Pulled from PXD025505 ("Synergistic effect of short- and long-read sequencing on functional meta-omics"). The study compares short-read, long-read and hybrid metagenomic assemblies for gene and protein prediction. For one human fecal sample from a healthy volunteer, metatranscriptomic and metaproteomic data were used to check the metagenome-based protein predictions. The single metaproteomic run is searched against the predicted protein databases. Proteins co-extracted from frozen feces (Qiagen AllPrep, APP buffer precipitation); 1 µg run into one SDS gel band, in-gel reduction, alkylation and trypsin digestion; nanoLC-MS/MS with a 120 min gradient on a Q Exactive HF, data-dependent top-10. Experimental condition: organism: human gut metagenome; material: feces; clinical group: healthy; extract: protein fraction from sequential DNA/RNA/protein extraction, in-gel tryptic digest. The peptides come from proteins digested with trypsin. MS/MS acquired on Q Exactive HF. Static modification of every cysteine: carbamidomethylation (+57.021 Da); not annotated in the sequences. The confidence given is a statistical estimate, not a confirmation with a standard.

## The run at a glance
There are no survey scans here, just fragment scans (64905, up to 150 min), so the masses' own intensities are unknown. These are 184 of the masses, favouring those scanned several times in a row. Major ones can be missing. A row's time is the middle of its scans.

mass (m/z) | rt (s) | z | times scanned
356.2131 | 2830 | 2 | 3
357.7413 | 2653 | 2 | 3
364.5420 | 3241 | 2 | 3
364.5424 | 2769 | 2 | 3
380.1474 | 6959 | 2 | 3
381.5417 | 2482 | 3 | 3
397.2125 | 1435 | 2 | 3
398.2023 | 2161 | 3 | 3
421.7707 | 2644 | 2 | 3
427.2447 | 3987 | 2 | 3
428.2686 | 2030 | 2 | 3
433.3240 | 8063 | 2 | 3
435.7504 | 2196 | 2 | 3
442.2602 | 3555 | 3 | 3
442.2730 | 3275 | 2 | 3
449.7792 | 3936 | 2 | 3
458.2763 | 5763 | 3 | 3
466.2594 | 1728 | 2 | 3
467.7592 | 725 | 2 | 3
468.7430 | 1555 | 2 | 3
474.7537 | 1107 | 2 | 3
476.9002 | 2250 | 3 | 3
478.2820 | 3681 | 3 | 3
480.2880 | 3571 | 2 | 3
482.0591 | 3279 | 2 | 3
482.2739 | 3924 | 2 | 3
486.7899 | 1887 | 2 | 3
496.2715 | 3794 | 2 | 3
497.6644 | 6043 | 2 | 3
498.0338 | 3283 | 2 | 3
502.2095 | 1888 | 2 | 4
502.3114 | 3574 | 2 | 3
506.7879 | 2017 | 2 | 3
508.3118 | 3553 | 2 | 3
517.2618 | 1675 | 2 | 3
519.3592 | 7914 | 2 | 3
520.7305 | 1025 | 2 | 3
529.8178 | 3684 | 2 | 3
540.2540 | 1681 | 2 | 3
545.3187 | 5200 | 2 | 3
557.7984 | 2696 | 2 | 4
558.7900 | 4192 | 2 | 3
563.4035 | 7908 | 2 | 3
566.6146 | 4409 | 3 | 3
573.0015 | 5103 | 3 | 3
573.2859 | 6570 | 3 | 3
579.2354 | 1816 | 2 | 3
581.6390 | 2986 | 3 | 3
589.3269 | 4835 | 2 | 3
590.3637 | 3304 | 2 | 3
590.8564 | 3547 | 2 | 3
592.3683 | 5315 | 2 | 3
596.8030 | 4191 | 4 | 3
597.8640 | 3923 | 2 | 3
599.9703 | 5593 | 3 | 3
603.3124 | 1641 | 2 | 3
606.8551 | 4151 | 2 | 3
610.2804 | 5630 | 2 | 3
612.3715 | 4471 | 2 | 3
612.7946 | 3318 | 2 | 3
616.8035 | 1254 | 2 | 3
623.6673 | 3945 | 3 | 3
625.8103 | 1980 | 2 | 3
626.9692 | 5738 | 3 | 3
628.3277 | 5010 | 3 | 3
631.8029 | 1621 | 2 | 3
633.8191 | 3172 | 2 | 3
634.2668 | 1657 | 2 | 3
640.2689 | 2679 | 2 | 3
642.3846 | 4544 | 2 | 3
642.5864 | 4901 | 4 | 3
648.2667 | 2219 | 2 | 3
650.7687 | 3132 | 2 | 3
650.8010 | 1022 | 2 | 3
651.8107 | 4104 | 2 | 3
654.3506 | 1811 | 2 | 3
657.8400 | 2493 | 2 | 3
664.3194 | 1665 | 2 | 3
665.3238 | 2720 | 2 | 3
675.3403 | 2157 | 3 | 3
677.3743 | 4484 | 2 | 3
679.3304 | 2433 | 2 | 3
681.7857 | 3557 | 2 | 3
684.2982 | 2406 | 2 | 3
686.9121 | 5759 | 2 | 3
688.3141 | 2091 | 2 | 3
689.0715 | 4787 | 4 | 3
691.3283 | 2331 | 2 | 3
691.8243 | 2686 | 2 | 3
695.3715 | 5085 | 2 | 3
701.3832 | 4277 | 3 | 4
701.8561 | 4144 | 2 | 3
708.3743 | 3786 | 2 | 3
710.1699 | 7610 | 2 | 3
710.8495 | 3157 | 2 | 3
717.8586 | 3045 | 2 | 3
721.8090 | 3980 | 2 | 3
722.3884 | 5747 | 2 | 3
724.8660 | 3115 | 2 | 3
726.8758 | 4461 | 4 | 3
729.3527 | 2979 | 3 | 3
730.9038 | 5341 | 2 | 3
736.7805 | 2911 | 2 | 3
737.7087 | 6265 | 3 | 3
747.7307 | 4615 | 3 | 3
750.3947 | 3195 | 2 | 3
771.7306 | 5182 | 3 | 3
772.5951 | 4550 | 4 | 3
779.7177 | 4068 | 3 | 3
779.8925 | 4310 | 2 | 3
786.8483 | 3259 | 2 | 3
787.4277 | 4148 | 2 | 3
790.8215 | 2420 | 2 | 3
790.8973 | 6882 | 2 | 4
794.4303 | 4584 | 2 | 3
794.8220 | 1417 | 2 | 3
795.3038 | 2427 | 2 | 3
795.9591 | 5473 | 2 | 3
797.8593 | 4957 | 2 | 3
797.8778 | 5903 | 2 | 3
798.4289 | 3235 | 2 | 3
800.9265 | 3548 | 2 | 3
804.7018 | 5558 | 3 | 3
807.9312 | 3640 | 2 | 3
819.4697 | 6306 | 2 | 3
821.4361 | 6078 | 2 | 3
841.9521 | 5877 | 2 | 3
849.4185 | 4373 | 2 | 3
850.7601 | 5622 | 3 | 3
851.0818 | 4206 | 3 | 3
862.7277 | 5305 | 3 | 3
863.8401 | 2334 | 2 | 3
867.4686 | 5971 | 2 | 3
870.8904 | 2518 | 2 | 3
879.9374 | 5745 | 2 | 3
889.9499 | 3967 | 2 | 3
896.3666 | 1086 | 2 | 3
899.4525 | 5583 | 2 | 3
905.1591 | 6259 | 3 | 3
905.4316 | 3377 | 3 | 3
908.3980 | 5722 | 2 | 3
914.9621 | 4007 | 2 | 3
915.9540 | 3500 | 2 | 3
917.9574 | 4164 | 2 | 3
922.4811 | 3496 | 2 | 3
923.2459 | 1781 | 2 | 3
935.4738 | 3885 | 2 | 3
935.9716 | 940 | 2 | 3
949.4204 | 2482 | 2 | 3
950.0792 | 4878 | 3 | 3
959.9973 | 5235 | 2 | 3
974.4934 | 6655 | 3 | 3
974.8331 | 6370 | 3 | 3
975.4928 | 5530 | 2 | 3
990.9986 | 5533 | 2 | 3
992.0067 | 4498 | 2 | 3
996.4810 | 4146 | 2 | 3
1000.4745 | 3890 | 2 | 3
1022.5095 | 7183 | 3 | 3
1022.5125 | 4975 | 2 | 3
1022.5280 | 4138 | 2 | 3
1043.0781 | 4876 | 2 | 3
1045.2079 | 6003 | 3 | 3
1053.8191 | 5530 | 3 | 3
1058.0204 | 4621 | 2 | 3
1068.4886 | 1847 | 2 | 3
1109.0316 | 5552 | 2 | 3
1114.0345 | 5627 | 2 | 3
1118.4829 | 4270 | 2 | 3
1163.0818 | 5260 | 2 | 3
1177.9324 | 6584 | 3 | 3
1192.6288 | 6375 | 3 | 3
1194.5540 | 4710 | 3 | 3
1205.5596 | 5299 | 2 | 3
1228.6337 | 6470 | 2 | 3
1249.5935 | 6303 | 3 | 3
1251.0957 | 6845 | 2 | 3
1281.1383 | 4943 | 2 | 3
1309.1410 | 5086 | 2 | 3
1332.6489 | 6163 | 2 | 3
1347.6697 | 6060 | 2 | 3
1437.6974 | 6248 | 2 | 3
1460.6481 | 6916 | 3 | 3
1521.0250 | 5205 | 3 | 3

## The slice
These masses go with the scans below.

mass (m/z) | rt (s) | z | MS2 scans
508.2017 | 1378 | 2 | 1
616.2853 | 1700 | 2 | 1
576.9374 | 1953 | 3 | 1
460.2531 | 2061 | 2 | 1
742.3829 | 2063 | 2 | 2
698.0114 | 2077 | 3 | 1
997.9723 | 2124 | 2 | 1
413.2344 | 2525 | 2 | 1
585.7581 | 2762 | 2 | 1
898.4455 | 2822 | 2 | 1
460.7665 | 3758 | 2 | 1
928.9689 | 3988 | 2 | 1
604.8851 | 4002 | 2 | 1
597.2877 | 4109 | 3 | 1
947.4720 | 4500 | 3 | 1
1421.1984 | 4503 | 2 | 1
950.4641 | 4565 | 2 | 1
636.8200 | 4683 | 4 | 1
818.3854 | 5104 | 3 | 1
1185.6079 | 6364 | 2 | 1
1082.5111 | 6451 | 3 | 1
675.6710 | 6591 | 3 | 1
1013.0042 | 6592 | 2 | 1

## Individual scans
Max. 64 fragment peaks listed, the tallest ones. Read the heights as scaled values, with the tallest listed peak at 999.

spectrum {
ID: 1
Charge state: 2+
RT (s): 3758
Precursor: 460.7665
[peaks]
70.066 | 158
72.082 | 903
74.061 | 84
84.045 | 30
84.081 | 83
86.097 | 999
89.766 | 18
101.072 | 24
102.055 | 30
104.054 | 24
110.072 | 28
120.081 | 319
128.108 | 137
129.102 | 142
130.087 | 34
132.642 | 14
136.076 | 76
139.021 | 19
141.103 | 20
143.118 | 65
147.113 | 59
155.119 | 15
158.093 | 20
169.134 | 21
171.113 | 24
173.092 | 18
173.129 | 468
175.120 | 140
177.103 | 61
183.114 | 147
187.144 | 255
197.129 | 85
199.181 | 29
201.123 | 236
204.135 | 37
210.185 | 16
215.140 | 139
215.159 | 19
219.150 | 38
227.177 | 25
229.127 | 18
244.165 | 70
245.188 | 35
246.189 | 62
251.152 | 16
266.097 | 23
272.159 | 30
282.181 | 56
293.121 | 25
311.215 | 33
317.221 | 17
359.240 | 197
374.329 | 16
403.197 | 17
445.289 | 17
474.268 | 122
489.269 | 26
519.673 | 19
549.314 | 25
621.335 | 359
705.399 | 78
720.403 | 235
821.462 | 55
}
Candidate peptides:
#1 VTVFDLAR: 90%
Matched peaks: [(175.120, "y1+"), (359.240, "y3+"), (474.268, "y4+"), (621.335, "y5+"), (720.403, "y6+"), (821.462, "y7+"), (201.123, "b2+"), (158.093, "y1-NH3+"), (229.127, "y2-NH3+"), (183.114, "b2-H2O+"), (282.181, "b3-H2O+"), (173.129, "a2+"), (72.082, "Imm-V"), (74.061, "Imm-T"), (86.097, "Imm-L/I"), (120.081, "Imm-F")]

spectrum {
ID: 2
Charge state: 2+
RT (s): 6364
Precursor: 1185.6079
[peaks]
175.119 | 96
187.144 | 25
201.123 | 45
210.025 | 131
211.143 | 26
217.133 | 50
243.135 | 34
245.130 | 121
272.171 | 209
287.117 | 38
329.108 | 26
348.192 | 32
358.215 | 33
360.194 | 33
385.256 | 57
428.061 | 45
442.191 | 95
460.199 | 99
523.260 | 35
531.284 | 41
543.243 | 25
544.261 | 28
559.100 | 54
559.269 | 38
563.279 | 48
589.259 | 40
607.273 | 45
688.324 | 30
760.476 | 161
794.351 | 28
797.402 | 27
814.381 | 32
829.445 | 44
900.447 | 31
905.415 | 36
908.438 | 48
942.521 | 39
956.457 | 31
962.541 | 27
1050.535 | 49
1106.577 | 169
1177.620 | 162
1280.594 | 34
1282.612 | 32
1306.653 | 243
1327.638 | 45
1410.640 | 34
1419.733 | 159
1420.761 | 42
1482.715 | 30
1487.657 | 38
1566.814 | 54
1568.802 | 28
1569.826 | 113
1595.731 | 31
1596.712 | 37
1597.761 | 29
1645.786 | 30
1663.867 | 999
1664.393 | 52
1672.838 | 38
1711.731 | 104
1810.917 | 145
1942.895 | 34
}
Candidate peptides:
#1 VDGSSLFPFIEAGSSDLYVIPR at M+1: 99%
Matched peaks: [(175.119, "y1+"), (272.171, "y2+"), (385.256, "y3+"), (760.476, "y6+"), (962.541, "y8+"), (1106.577, "y10+"), (1177.620, "y11+"), (1306.653, "y12+"), (1419.733, "y13+"), (1566.814, "y14+"), (1663.867, "y15+"), (1810.917, "y16+"), (559.269, "b6+"), (688.324, "b7-H2O+"), (201.123, "int. SL"), (211.143, "int. IP"), (217.133, "int. FP-CO"), (243.135, "int. IE"), (245.130, "int. FP"), (348.192, "int. SLF"), (358.215, "int. LFP")]

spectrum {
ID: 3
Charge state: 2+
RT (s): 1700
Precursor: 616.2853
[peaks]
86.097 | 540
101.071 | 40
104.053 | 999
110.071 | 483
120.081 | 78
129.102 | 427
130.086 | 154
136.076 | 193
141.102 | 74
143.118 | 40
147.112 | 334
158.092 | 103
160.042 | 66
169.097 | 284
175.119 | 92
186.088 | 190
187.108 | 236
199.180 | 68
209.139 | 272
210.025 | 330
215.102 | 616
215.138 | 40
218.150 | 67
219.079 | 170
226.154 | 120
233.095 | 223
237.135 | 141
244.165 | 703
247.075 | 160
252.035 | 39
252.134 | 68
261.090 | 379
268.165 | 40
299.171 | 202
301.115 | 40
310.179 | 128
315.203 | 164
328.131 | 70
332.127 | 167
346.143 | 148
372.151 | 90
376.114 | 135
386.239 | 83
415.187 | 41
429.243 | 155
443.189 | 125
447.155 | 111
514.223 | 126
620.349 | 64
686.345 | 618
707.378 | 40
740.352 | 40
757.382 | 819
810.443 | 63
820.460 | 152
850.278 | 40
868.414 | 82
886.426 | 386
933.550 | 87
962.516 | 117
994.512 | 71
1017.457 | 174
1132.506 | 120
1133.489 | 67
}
Candidate peptides:
#1 VDMEAAGENAPK: 99%
Matched peaks: [(147.112, "y1+"), (244.165, "y2+"), (315.203, "y3+"), (429.243, "y4+"), (686.345, "y7+"), (757.382, "y8+"), (886.426, "y9+"), (1017.457, "y10+"), (215.102, "b2+"), (346.143, "b3+"), (129.102, "y1-H2O+"), (130.086, "y1-NH3+"), (226.154, "y2-H2O+"), (740.352, "y8-NH3+"), (868.414, "y9-H2O+"), (328.131, "b3-H2O+"), (187.108, "a2+"), (141.102, "int. AP-CO"), (158.092, "int. NA-CO"), (169.097, "int. AP"), (186.088, "int. NA"), (219.079, "int. DM-CO"), (233.095, "int. ME-CO"), (247.075, "int. DM"), (261.090, "int. ME"), (301.115, "int. GEN"), (332.127, "int. MEA"), (372.151, "int. AGEN"), (376.114, "int. DME"), (447.155, "int. DMEA"), (104.053, "Imm-M")]

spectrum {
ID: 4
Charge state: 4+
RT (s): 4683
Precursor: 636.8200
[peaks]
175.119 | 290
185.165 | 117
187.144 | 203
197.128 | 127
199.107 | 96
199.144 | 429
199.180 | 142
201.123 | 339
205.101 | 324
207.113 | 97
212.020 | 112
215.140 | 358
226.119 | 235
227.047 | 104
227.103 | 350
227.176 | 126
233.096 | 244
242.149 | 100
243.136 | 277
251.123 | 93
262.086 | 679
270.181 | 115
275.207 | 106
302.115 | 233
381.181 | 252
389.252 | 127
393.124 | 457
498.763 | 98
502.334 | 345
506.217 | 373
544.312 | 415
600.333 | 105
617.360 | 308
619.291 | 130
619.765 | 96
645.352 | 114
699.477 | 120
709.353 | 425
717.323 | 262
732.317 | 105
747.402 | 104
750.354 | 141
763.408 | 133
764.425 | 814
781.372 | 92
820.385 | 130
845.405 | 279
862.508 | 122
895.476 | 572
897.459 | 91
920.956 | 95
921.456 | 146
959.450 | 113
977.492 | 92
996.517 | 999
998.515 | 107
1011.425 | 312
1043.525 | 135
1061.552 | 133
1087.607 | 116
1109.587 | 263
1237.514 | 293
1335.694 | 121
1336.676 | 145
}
Candidate peptides:
#1 VVTCMIFKDDPEITMFDLNKK: 99%
Matched peaks: [(275.207, "y2+"), (389.252, "y3+"), (502.334, "y4+"), (617.360, "y5+"), (764.425, "y6+"), (895.476, "y7+"), (996.517, "y8+"), (498.763, "y8++"), (1109.587, "y9+"), (1335.694, "y11+"), (920.956, "y15++"), (977.492, "y16++"), (199.144, "b2+"), (600.333, "y5-NH3+"), (747.402, "y6-NH3+"), (393.124, "int. TCM"), (921.456, "y15++ isotope")]

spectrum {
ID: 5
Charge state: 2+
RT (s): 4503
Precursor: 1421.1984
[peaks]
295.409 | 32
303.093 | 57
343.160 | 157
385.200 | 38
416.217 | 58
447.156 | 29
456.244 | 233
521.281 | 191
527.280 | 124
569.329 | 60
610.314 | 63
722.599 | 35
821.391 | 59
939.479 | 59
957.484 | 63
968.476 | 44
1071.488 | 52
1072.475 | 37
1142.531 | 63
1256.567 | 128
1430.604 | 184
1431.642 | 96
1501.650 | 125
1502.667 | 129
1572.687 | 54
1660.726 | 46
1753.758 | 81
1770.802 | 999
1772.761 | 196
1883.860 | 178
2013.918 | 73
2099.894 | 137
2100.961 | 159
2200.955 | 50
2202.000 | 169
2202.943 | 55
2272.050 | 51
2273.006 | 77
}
Candidate peptides:
#1 IADGVIATSELPTAASSNASYANDAFQR at M+1: 90%
Matched peaks: [(521.281, "y4+"), (821.391, "y7+"), (1071.488, "y9+"), (1142.531, "y10+"), (1256.567, "y11+"), (1430.604, "y13+"), (1501.650, "y14+"), (1572.687, "y15+"), (1770.802, "y17+"), (1883.860, "y18+"), (2272.050, "y22+"), (456.244, "b5+"), (569.329, "b6+"), (957.484, "b10+"), (1753.758, "y17-NH3+"), (939.479, "b10-H2O+"), (343.160, "int. ADGV")]

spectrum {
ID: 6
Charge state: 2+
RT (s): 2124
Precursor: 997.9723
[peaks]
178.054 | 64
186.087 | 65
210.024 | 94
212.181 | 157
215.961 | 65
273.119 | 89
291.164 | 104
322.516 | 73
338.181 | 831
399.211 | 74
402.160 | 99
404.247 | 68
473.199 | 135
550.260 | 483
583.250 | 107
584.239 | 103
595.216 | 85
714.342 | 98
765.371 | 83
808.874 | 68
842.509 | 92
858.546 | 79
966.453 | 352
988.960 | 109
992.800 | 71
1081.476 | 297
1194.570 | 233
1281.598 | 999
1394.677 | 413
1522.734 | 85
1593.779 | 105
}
Candidate peptides:
#1 TGNEAQISIDSNSKPDYR: 99%
Matched peaks: [(338.181, "y2+"), (550.260, "y4+"), (966.453, "y8+"), (1081.476, "y9+"), (1194.570, "y10+"), (1281.598, "y11+"), (1394.677, "y12+"), (1522.734, "y13+"), (1593.779, "y14+"), (273.119, "b3+"), (402.160, "b4+"), (473.199, "b5+"), (714.342, "b7+"), (583.250, "b6-H2O+"), (988.960, "precursor-H2O++")]

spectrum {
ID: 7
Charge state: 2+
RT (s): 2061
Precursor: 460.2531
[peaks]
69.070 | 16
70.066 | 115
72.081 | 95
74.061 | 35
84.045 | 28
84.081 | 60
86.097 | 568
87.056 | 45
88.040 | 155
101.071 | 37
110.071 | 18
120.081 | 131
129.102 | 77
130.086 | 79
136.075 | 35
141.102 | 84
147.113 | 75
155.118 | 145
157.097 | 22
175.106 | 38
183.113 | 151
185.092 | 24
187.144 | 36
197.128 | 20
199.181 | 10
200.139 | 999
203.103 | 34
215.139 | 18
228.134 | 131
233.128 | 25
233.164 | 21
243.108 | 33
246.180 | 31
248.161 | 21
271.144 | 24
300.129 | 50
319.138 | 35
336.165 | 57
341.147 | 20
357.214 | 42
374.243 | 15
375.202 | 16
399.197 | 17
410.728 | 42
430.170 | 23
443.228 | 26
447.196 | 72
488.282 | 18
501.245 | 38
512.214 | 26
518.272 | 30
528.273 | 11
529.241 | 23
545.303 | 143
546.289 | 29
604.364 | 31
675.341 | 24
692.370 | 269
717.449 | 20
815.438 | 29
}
Candidate peptides:
#1 NIFGNQVK: 99%
Matched peaks: [(147.113, "y1+"), (246.180, "y2+"), (374.243, "y3+"), (488.282, "y4+"), (545.303, "y5+"), (692.370, "y6+"), (228.134, "b2+"), (375.202, "b3+"), (129.102, "y1-H2O+"), (130.086, "y1-NH3+"), (357.214, "y3-NH3+"), (528.273, "y5-NH3+"), (675.341, "y6-NH3+"), (529.241, "b5-NH3+"), (87.056, "a1+"), (200.139, "a2+"), (243.108, "int. NQ"), (300.129, "int. GNQ"), (319.138, "int. FGN"), (399.197, "int. GNQV"), (447.196, "int. FGNQ"), (72.081, "Imm-V"), (84.045, "Imm-Q-NH3"), (84.081, "Imm-K-NH3"), (86.097, "Imm-L/I"), (101.071, "Imm-Q"), (120.081, "Imm-F")]

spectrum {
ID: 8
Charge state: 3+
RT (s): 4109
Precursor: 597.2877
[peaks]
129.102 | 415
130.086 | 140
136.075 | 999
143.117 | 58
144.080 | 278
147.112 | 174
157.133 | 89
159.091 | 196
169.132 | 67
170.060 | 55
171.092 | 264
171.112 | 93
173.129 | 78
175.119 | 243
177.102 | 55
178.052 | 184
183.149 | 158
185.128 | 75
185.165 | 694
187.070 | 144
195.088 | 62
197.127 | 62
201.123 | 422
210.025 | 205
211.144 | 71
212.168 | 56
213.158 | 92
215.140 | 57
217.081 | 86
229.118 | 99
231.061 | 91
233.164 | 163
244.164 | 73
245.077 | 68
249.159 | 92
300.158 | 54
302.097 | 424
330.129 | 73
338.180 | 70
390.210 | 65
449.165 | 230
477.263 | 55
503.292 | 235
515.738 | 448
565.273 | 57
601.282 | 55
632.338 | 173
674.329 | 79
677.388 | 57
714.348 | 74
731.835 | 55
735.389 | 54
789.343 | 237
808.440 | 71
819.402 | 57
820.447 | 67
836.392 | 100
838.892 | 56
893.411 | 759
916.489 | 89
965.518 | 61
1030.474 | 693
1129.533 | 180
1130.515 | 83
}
Candidate peptides:
#1 IVDDAFVHGYSYFTR: 99%
Matched peaks: [(175.119, "y1+"), (836.392, "y6+"), (893.411, "y7+"), (1030.474, "y8+"), (515.738, "y8++"), (1129.533, "y9+"), (565.273, "y9++"), (674.329, "y11++"), (731.835, "y12++"), (789.343, "y13++"), (838.892, "y14++"), (213.158, "b2+"), (185.165, "a2+"), (187.070, "int. DA"), (195.088, "int. HG"), (231.061, "int. DD"), (302.097, "int. DDA"), (330.129, "int. VDD"), (449.165, "int. DDAF"), (136.075, "Imm-Y")]

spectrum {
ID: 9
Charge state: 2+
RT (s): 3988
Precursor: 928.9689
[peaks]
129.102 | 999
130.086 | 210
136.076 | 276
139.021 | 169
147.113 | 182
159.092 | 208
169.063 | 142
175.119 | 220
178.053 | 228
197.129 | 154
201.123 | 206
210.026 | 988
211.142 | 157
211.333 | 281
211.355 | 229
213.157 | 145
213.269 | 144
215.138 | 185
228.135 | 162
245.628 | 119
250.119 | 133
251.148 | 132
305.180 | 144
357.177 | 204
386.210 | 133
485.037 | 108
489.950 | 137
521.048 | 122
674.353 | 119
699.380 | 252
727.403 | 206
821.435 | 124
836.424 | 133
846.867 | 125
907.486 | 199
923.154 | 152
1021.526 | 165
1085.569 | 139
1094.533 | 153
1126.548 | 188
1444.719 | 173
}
Candidate peptides: none found

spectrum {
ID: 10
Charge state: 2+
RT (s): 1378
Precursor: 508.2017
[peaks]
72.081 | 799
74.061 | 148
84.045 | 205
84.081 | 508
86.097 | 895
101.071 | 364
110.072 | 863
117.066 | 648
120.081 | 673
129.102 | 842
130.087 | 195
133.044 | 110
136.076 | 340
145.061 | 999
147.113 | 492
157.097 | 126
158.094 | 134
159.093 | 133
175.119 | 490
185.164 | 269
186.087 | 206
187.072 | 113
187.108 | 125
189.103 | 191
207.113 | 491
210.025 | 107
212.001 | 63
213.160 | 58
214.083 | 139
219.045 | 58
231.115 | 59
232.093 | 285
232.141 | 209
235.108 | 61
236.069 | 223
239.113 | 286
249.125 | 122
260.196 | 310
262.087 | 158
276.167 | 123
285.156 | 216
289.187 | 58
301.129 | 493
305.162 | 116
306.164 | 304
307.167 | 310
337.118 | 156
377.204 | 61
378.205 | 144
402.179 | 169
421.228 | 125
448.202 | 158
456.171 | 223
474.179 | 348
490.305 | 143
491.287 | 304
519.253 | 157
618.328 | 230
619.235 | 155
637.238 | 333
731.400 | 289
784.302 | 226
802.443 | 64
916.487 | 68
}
Candidate peptides:
#1 SGSFYHTCG: 99%
Matched peaks: [(236.069, "y2+"), (337.118, "y3+"), (474.179, "y4+"), (637.238, "y5+"), (784.302, "y6+"), (145.061, "b2+"), (232.093, "b3+"), (456.171, "y4-H2O+"), (619.235, "y5-H2O+"), (214.083, "b3-H2O+"), (117.066, "a2+"), (402.179, "int. YHT"), (74.061, "Imm-T"), (110.072, "Imm-H"), (120.081, "Imm-F"), (133.044, "Imm-C(cam)"), (136.076, "Imm-Y")]

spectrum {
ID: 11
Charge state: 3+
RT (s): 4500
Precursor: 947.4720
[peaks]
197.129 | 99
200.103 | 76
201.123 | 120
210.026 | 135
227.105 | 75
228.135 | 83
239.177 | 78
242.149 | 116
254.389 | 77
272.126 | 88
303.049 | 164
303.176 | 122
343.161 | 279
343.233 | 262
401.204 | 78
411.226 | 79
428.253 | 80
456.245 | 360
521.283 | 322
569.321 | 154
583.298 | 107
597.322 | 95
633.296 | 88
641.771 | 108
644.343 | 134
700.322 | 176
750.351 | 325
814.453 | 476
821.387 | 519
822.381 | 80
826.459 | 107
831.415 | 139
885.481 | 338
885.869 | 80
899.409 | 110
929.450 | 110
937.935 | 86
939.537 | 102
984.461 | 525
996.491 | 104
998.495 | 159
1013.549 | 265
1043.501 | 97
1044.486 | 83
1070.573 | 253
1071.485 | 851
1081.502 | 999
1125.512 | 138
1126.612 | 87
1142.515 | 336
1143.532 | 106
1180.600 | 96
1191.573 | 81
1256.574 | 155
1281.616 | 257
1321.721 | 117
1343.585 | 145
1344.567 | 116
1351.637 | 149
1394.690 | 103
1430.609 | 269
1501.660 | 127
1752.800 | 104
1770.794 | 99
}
Candidate peptides:
#1 IADGVIATSELPTAASSNASYANDAFQR: 90%
Matched peaks: [(303.176, "y2+"), (521.283, "y4+"), (750.351, "y6+"), (821.387, "y7+"), (984.461, "y8+"), (1071.485, "y9+"), (1142.515, "y10+"), (1256.574, "y11+"), (1343.585, "y12+"), (1430.609, "y13+"), (1501.660, "y14+"), (1770.794, "y17+"), (456.245, "b5+"), (569.321, "b6+"), (1070.573, "b11+"), (1125.512, "y10-NH3+"), (1752.800, "y17-H2O+"), (343.161, "int. ADGV")]

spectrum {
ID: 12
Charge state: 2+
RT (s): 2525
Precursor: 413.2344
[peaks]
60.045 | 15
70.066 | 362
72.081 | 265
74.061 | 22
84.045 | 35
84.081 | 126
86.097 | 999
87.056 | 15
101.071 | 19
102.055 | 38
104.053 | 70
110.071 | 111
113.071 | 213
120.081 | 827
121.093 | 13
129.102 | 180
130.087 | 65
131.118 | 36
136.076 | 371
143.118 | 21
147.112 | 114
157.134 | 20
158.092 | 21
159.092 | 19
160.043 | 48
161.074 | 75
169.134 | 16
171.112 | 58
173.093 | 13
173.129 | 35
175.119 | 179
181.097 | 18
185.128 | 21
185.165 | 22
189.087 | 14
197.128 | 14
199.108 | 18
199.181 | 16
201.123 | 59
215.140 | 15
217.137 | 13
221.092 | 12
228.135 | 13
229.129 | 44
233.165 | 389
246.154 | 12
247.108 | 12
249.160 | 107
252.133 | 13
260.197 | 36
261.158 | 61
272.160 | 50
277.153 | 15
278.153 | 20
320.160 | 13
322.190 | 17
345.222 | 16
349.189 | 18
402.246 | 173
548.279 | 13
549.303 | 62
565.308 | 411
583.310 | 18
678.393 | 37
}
Candidate peptides:
#1 FLYGVAR: 99%
Matched peaks: [(175.119, "y1+"), (246.154, "y2+"), (345.222, "y3+"), (402.246, "y4+"), (565.308, "y5+"), (678.393, "y6+"), (261.158, "b2+"), (158.092, "y1-NH3+"), (229.129, "y2-NH3+"), (548.279, "y5-NH3+"), (233.165, "a2+"), (143.118, "int. VA-CO"), (171.112, "int. VA"), (221.092, "int. YG"), (228.135, "int. GVA"), (249.160, "int. LY-CO"), (277.153, "int. LY"), (320.160, "int. YGV"), (72.081, "Imm-V"), (86.097, "Imm-L/I"), (120.081, "Imm-F"), (136.076, "Imm-Y")]

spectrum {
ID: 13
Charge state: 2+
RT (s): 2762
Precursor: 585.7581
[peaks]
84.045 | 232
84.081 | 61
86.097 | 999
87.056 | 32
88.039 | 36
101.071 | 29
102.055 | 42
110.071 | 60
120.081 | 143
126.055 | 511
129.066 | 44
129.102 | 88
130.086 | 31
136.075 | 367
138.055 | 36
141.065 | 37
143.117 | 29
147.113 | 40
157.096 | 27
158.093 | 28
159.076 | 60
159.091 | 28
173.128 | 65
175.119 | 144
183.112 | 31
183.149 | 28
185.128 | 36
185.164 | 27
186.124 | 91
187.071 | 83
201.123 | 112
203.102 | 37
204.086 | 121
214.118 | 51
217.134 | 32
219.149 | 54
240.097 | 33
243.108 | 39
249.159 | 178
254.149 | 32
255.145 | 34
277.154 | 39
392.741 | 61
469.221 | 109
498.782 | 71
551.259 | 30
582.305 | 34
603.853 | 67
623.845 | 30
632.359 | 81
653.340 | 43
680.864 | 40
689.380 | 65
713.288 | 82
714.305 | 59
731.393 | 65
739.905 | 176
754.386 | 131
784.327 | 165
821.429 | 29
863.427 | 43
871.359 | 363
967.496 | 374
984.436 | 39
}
Candidate peptides:
#1 ADISAEDYMR: 85%
#2 something unlisted: 15%
Matched peaks: [(175.119, "y1+"), (469.221, "y3+"), (713.288, "y5+"), (784.327, "y6+"), (871.359, "y7+"), (984.436, "y8+"), (187.071, "b2+"), (158.093, "y1-NH3+"), (159.076, "a2+"), (84.045, "Imm-E-H2O"), (86.097, "Imm-L/I"), (88.039, "Imm-D"), (102.055, "Imm-E"), (136.075, "Imm-Y")]

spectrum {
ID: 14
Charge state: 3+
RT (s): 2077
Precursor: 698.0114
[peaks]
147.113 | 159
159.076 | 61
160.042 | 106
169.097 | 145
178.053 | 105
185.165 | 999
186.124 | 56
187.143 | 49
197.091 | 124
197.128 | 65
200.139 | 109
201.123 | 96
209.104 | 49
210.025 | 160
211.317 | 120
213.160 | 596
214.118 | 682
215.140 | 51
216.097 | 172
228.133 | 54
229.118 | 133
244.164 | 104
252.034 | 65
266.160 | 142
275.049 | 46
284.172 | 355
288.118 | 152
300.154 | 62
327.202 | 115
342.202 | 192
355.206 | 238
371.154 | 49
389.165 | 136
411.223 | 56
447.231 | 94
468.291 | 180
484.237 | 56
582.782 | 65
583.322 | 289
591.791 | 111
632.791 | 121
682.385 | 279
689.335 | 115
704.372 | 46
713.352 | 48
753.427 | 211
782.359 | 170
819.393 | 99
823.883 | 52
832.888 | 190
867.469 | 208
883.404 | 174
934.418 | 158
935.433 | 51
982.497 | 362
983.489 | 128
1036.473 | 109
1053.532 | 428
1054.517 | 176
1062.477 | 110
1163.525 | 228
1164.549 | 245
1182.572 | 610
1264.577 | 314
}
Candidate peptides:
#1 VNLTTGEITTQDDEKYHK: 99%
Matched peaks: [(147.113, "y1+"), (284.172, "y2+"), (447.231, "y3+"), (704.372, "y5+"), (819.393, "y6+"), (934.418, "y7+"), (1062.477, "y8+"), (1163.525, "y9+"), (1264.577, "y10+"), (632.791, "y10++"), (689.335, "y11++"), (782.359, "y13++"), (832.888, "y14++"), (883.404, "y15++"), (214.118, "b2+"), (327.202, "b3+"), (266.160, "y2-H2O+"), (823.883, "y14-H2O++"), (197.091, "b2-NH3+"), (411.223, "b4-NH3+"), (186.124, "a2+"), (288.118, "int. TGE"), (300.154, "int. GEI"), (389.165, "int. TTGE")]

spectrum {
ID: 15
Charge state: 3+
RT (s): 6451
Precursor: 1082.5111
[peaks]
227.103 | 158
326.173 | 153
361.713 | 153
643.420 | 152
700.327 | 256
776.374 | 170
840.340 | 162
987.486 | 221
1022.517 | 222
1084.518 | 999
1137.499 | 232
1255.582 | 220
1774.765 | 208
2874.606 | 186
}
Candidate peptides:
#1 TAPEVVQAMLPYFSEYYGNPSSIYDFAGK at M+1: 55%
#2 something unlisted: 45%
Matched peaks: [(700.327, "y6+"), (987.486, "y9+"), (1084.518, "y10+"), (1255.582, "y12+"), (1022.517, "b10-H2O+"), (227.103, "int. PE"), (326.173, "int. PEV")]

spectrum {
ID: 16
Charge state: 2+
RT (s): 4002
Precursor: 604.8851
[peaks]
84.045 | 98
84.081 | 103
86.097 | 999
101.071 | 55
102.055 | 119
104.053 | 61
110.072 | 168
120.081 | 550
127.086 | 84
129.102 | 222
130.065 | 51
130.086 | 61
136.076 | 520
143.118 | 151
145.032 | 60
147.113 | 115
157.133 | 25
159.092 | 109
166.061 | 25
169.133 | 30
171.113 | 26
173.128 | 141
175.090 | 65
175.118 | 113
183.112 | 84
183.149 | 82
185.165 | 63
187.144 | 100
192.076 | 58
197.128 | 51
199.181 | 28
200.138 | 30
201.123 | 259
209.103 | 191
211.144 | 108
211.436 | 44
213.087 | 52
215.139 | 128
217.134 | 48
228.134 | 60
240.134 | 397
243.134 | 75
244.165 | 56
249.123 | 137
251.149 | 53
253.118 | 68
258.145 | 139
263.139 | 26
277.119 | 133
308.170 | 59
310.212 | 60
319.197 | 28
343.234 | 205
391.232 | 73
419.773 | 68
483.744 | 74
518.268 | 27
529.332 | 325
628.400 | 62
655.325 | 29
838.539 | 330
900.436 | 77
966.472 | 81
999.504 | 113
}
Candidate peptides:
#1 VTGIPIVPLATK: 99%
Matched peaks: [(147.113, "y1+"), (319.197, "y3+"), (529.332, "y5+"), (628.400, "y6+"), (838.539, "y8+"), (419.773, "y8++"), (201.123, "b2+"), (258.145, "b3+"), (129.102, "y1-H2O+"), (130.086, "y1-NH3+"), (183.112, "b2-H2O+"), (240.134, "b3-H2O+"), (173.128, "a2+"), (310.212, "int. PIV"), (84.081, "Imm-K-NH3"), (86.097, "Imm-L/I")]

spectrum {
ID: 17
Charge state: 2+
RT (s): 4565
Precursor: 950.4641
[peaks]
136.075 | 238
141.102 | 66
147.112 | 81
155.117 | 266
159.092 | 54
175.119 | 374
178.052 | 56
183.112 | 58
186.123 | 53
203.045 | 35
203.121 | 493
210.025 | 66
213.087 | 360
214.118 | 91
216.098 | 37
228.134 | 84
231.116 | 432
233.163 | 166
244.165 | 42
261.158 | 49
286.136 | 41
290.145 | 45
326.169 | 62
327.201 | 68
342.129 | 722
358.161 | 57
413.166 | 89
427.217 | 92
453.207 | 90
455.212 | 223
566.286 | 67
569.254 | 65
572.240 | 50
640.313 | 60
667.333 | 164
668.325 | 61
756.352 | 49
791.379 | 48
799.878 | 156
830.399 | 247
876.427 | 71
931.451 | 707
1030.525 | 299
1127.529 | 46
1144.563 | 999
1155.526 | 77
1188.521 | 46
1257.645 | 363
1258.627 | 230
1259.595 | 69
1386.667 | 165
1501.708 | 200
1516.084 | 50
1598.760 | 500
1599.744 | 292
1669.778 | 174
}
Candidate peptides:
#1 VMAPDEINVTYTLYDR: 99%
Matched peaks: [(175.119, "y1+"), (290.145, "y2+"), (453.207, "y3+"), (566.286, "y4+"), (667.333, "y5+"), (830.399, "y6+"), (931.451, "y7+"), (1030.525, "y8+"), (1144.563, "y9+"), (1257.645, "y10+"), (1386.667, "y11+"), (1501.708, "y12+"), (1598.760, "y13+"), (799.878, "y13++"), (1669.778, "y14+"), (231.116, "b2+"), (756.352, "b7+"), (1127.529, "y9-NH3+"), (791.379, "y13-NH3++"), (203.121, "a2+"), (186.123, "int. NV-CO"), (213.087, "int. PD"), (214.118, "int. NV"), (228.134, "int. IN"), (327.201, "int. INV"), (342.129, "int. PDE"), (358.161, "int. DEI"), (413.166, "int. APDE"), (455.212, "int. PDEI"), (569.254, "int. PDEIN"), (668.325, "int. PDEINV"), (136.075, "Imm-Y")]

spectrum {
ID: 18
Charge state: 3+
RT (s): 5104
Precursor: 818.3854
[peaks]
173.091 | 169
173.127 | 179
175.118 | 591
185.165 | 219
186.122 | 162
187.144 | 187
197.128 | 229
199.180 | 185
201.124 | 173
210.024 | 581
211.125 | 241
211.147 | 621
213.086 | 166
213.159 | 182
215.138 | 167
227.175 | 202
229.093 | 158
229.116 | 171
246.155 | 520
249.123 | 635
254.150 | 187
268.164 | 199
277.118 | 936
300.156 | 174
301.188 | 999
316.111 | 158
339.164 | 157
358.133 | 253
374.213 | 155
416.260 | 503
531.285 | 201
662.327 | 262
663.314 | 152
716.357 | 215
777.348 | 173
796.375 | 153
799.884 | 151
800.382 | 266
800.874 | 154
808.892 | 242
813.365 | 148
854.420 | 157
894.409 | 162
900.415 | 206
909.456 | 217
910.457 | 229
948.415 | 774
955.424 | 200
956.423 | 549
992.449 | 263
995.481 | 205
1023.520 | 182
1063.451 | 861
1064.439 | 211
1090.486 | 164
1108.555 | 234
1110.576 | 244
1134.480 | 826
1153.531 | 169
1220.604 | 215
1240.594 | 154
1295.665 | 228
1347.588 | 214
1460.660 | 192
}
Candidate peptides:
#1 FEAFNFHVINVADGNDMDQLR at M+1: 98%
Matched peaks: [(175.118, "y1+"), (416.260, "y3+"), (531.285, "y4+"), (662.327, "y5+"), (777.348, "y6+"), (948.415, "y8+"), (1063.451, "y9+"), (1134.480, "y10+"), (1347.588, "y12+"), (1460.660, "y13+"), (277.118, "b2+"), (992.449, "b8+"), (249.123, "a2+"), (358.133, "int. ADGN")]

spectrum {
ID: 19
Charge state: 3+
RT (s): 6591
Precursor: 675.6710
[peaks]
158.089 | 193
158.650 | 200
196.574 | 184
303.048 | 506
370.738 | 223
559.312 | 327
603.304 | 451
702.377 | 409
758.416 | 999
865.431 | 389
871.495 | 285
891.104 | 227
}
Candidate peptides:
#1 NM(+15.99)SLDDVVTYIAQVVAN(+0.98)R: 55%
#2 something unlisted: 45%
Matched peaks: [(559.312, "y5+"), (758.416, "y7+"), (871.495, "y8+")]

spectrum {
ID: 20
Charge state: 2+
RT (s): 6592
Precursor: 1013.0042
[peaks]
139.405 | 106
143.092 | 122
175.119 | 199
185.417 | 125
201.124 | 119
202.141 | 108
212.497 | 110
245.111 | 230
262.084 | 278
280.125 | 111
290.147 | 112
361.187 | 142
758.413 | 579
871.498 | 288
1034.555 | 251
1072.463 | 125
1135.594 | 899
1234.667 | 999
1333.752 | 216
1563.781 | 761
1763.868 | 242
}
Candidate peptides:
#1 NM(+15.99)SLDDVVTYIAQVVAN(+0.98)R: 98%
Matched peaks: [(175.119, "y1+"), (290.147, "y2+"), (361.187, "y3+"), (758.413, "y7+"), (871.498, "y8+"), (1034.555, "y9+"), (1135.594, "y10+"), (1234.667, "y11+"), (1333.752, "y12+"), (1563.781, "y14+"), (262.084, "b2+"), (201.124, "int. SL")]

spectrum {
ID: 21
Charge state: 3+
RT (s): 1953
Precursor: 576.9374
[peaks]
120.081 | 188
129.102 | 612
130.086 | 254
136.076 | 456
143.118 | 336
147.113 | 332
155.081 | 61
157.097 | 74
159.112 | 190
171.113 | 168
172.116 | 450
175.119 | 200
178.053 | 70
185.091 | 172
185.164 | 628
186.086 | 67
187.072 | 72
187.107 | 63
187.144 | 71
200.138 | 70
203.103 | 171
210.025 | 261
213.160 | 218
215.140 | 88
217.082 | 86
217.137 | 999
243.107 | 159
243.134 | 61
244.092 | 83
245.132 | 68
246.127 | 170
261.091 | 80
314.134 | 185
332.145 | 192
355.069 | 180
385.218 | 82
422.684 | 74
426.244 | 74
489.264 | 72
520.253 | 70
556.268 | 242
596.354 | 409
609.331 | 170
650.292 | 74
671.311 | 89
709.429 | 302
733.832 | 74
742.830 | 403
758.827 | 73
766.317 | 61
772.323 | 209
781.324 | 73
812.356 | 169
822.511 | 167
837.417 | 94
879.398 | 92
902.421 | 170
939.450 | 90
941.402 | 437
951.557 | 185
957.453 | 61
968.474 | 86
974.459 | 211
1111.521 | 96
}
Candidate peptides:
#1 MIGQGMHGFVGNDHTK: 99%
Matched peaks: [(147.113, "y1+"), (385.218, "y3+"), (671.311, "y6+"), (974.459, "y9+"), (1111.521, "y10+"), (556.268, "y10++"), (650.292, "y12++"), (742.830, "y14++"), (245.132, "b2+"), (812.356, "b8+"), (129.102, "y1-H2O+"), (130.086, "y1-NH3+"), (957.453, "y9-NH3+"), (733.832, "y14-H2O++"), (941.402, "b9-H2O+"), (217.137, "a2+"), (243.107, "int. GQG"), (120.081, "Imm-F")]

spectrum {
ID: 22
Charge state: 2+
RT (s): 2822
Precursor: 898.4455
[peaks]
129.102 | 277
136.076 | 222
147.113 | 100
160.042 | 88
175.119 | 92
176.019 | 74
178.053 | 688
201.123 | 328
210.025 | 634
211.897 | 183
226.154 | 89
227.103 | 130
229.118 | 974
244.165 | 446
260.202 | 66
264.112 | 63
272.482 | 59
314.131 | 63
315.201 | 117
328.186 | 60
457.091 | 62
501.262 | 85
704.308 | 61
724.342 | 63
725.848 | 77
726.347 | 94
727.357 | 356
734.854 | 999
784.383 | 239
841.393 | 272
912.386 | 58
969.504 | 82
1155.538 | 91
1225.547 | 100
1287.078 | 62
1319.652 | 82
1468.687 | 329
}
Candidate peptides:
#1 VEVPESWKNPEADAPK: 99%
Matched peaks: [(147.113, "y1+"), (244.165, "y2+"), (315.201, "y3+"), (501.262, "y5+"), (727.357, "y7+"), (841.393, "y8+"), (969.504, "y9+"), (1468.687, "y13+"), (734.854, "y13++"), (784.383, "y14++"), (229.118, "b2+"), (328.186, "b3+"), (129.102, "y1-H2O+"), (226.154, "y2-H2O+"), (725.848, "y13-H2O++"), (726.347, "y13-NH3++"), (201.123, "a2+"), (227.103, "int. PE"), (314.131, "int. PES")]

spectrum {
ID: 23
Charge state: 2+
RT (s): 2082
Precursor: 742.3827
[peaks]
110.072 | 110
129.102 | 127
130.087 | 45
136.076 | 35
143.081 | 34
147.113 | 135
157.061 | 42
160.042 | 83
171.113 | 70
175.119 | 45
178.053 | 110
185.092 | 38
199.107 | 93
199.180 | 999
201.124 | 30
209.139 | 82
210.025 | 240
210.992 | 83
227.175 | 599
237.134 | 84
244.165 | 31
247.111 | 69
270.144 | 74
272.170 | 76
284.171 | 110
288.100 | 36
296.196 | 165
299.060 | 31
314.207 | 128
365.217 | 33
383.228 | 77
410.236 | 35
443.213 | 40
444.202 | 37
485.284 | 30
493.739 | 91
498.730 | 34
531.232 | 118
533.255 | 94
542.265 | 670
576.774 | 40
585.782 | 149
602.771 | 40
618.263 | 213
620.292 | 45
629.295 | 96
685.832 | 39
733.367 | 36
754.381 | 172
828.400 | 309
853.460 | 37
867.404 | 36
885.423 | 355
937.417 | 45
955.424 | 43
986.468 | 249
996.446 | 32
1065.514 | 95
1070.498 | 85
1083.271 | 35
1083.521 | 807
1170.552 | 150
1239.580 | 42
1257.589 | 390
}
Candidate peptides:
#1 LLSSTNNIATFM(+15.99)R: 85%
#2 something unlisted: 15%
Matched peaks: [(175.119, "y1+"), (754.381, "y6+"), (1083.521, "y9+"), (542.265, "y9++"), (1170.552, "y10+"), (585.782, "y10++"), (1257.589, "y11+"), (629.295, "y11++"), (685.832, "y12++"), (227.175, "b2+"), (314.207, "b3+"), (1065.514, "y9-H2O+"), (533.255, "y9-H2O++"), (576.774, "y10-H2O++"), (1239.580, "y11-H2O+"), (620.292, "y11-H2O++"), (296.196, "b3-H2O+"), (383.228, "b4-H2O+"), (199.180, "a2+"), (733.367, "precursor-H2O++"), (201.124, "int. LS")]

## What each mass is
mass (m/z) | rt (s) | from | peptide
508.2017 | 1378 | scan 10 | SGSFYHTCG
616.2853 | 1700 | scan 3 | VDMEAAGENAPK
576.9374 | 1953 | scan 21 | MIGQGMHGFVGNDHTK
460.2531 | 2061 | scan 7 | NIFGNQVK
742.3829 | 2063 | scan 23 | LLSSTNNIATFM(+15.99)R
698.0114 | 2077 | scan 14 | VNLTTGEITTQDDEKYHK
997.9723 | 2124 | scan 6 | TGNEAQISIDSNSKPDYR
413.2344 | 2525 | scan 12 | FLYGVAR
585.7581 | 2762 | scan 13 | ADISAEDYMR
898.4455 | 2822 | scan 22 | VEVPESWKNPEADAPK
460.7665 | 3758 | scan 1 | VTVFDLAR
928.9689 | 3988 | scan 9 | unknown
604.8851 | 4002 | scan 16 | VTGIPIVPLATK
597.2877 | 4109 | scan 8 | IVDDAFVHGYSYFTR
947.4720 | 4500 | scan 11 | IADGVIATSELPTAASSNASYANDAFQR
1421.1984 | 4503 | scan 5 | IADGVIATSELPTAASSNASYANDAFQR at M+1
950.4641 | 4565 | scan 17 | VMAPDEINVTYTLYDR
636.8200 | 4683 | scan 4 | VVTCMIFKDDPEITMFDLNKK
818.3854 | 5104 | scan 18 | FEAFNFHVINVADGNDMDQLR at M+1
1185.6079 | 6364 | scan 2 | VDGSSLFPFIEAGSSDLYVIPR at M+1
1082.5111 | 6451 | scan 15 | TAPEVVQAMLPYFSEYYGNPSSIYDFAGK at M+1 (uncertain)
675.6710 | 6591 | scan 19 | NM(+15.99)SLDDVVTYIAQVVAN(+0.98)R (uncertain)
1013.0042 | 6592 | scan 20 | NM(+15.99)SLDDVVTYIAQVVAN(+0.98)R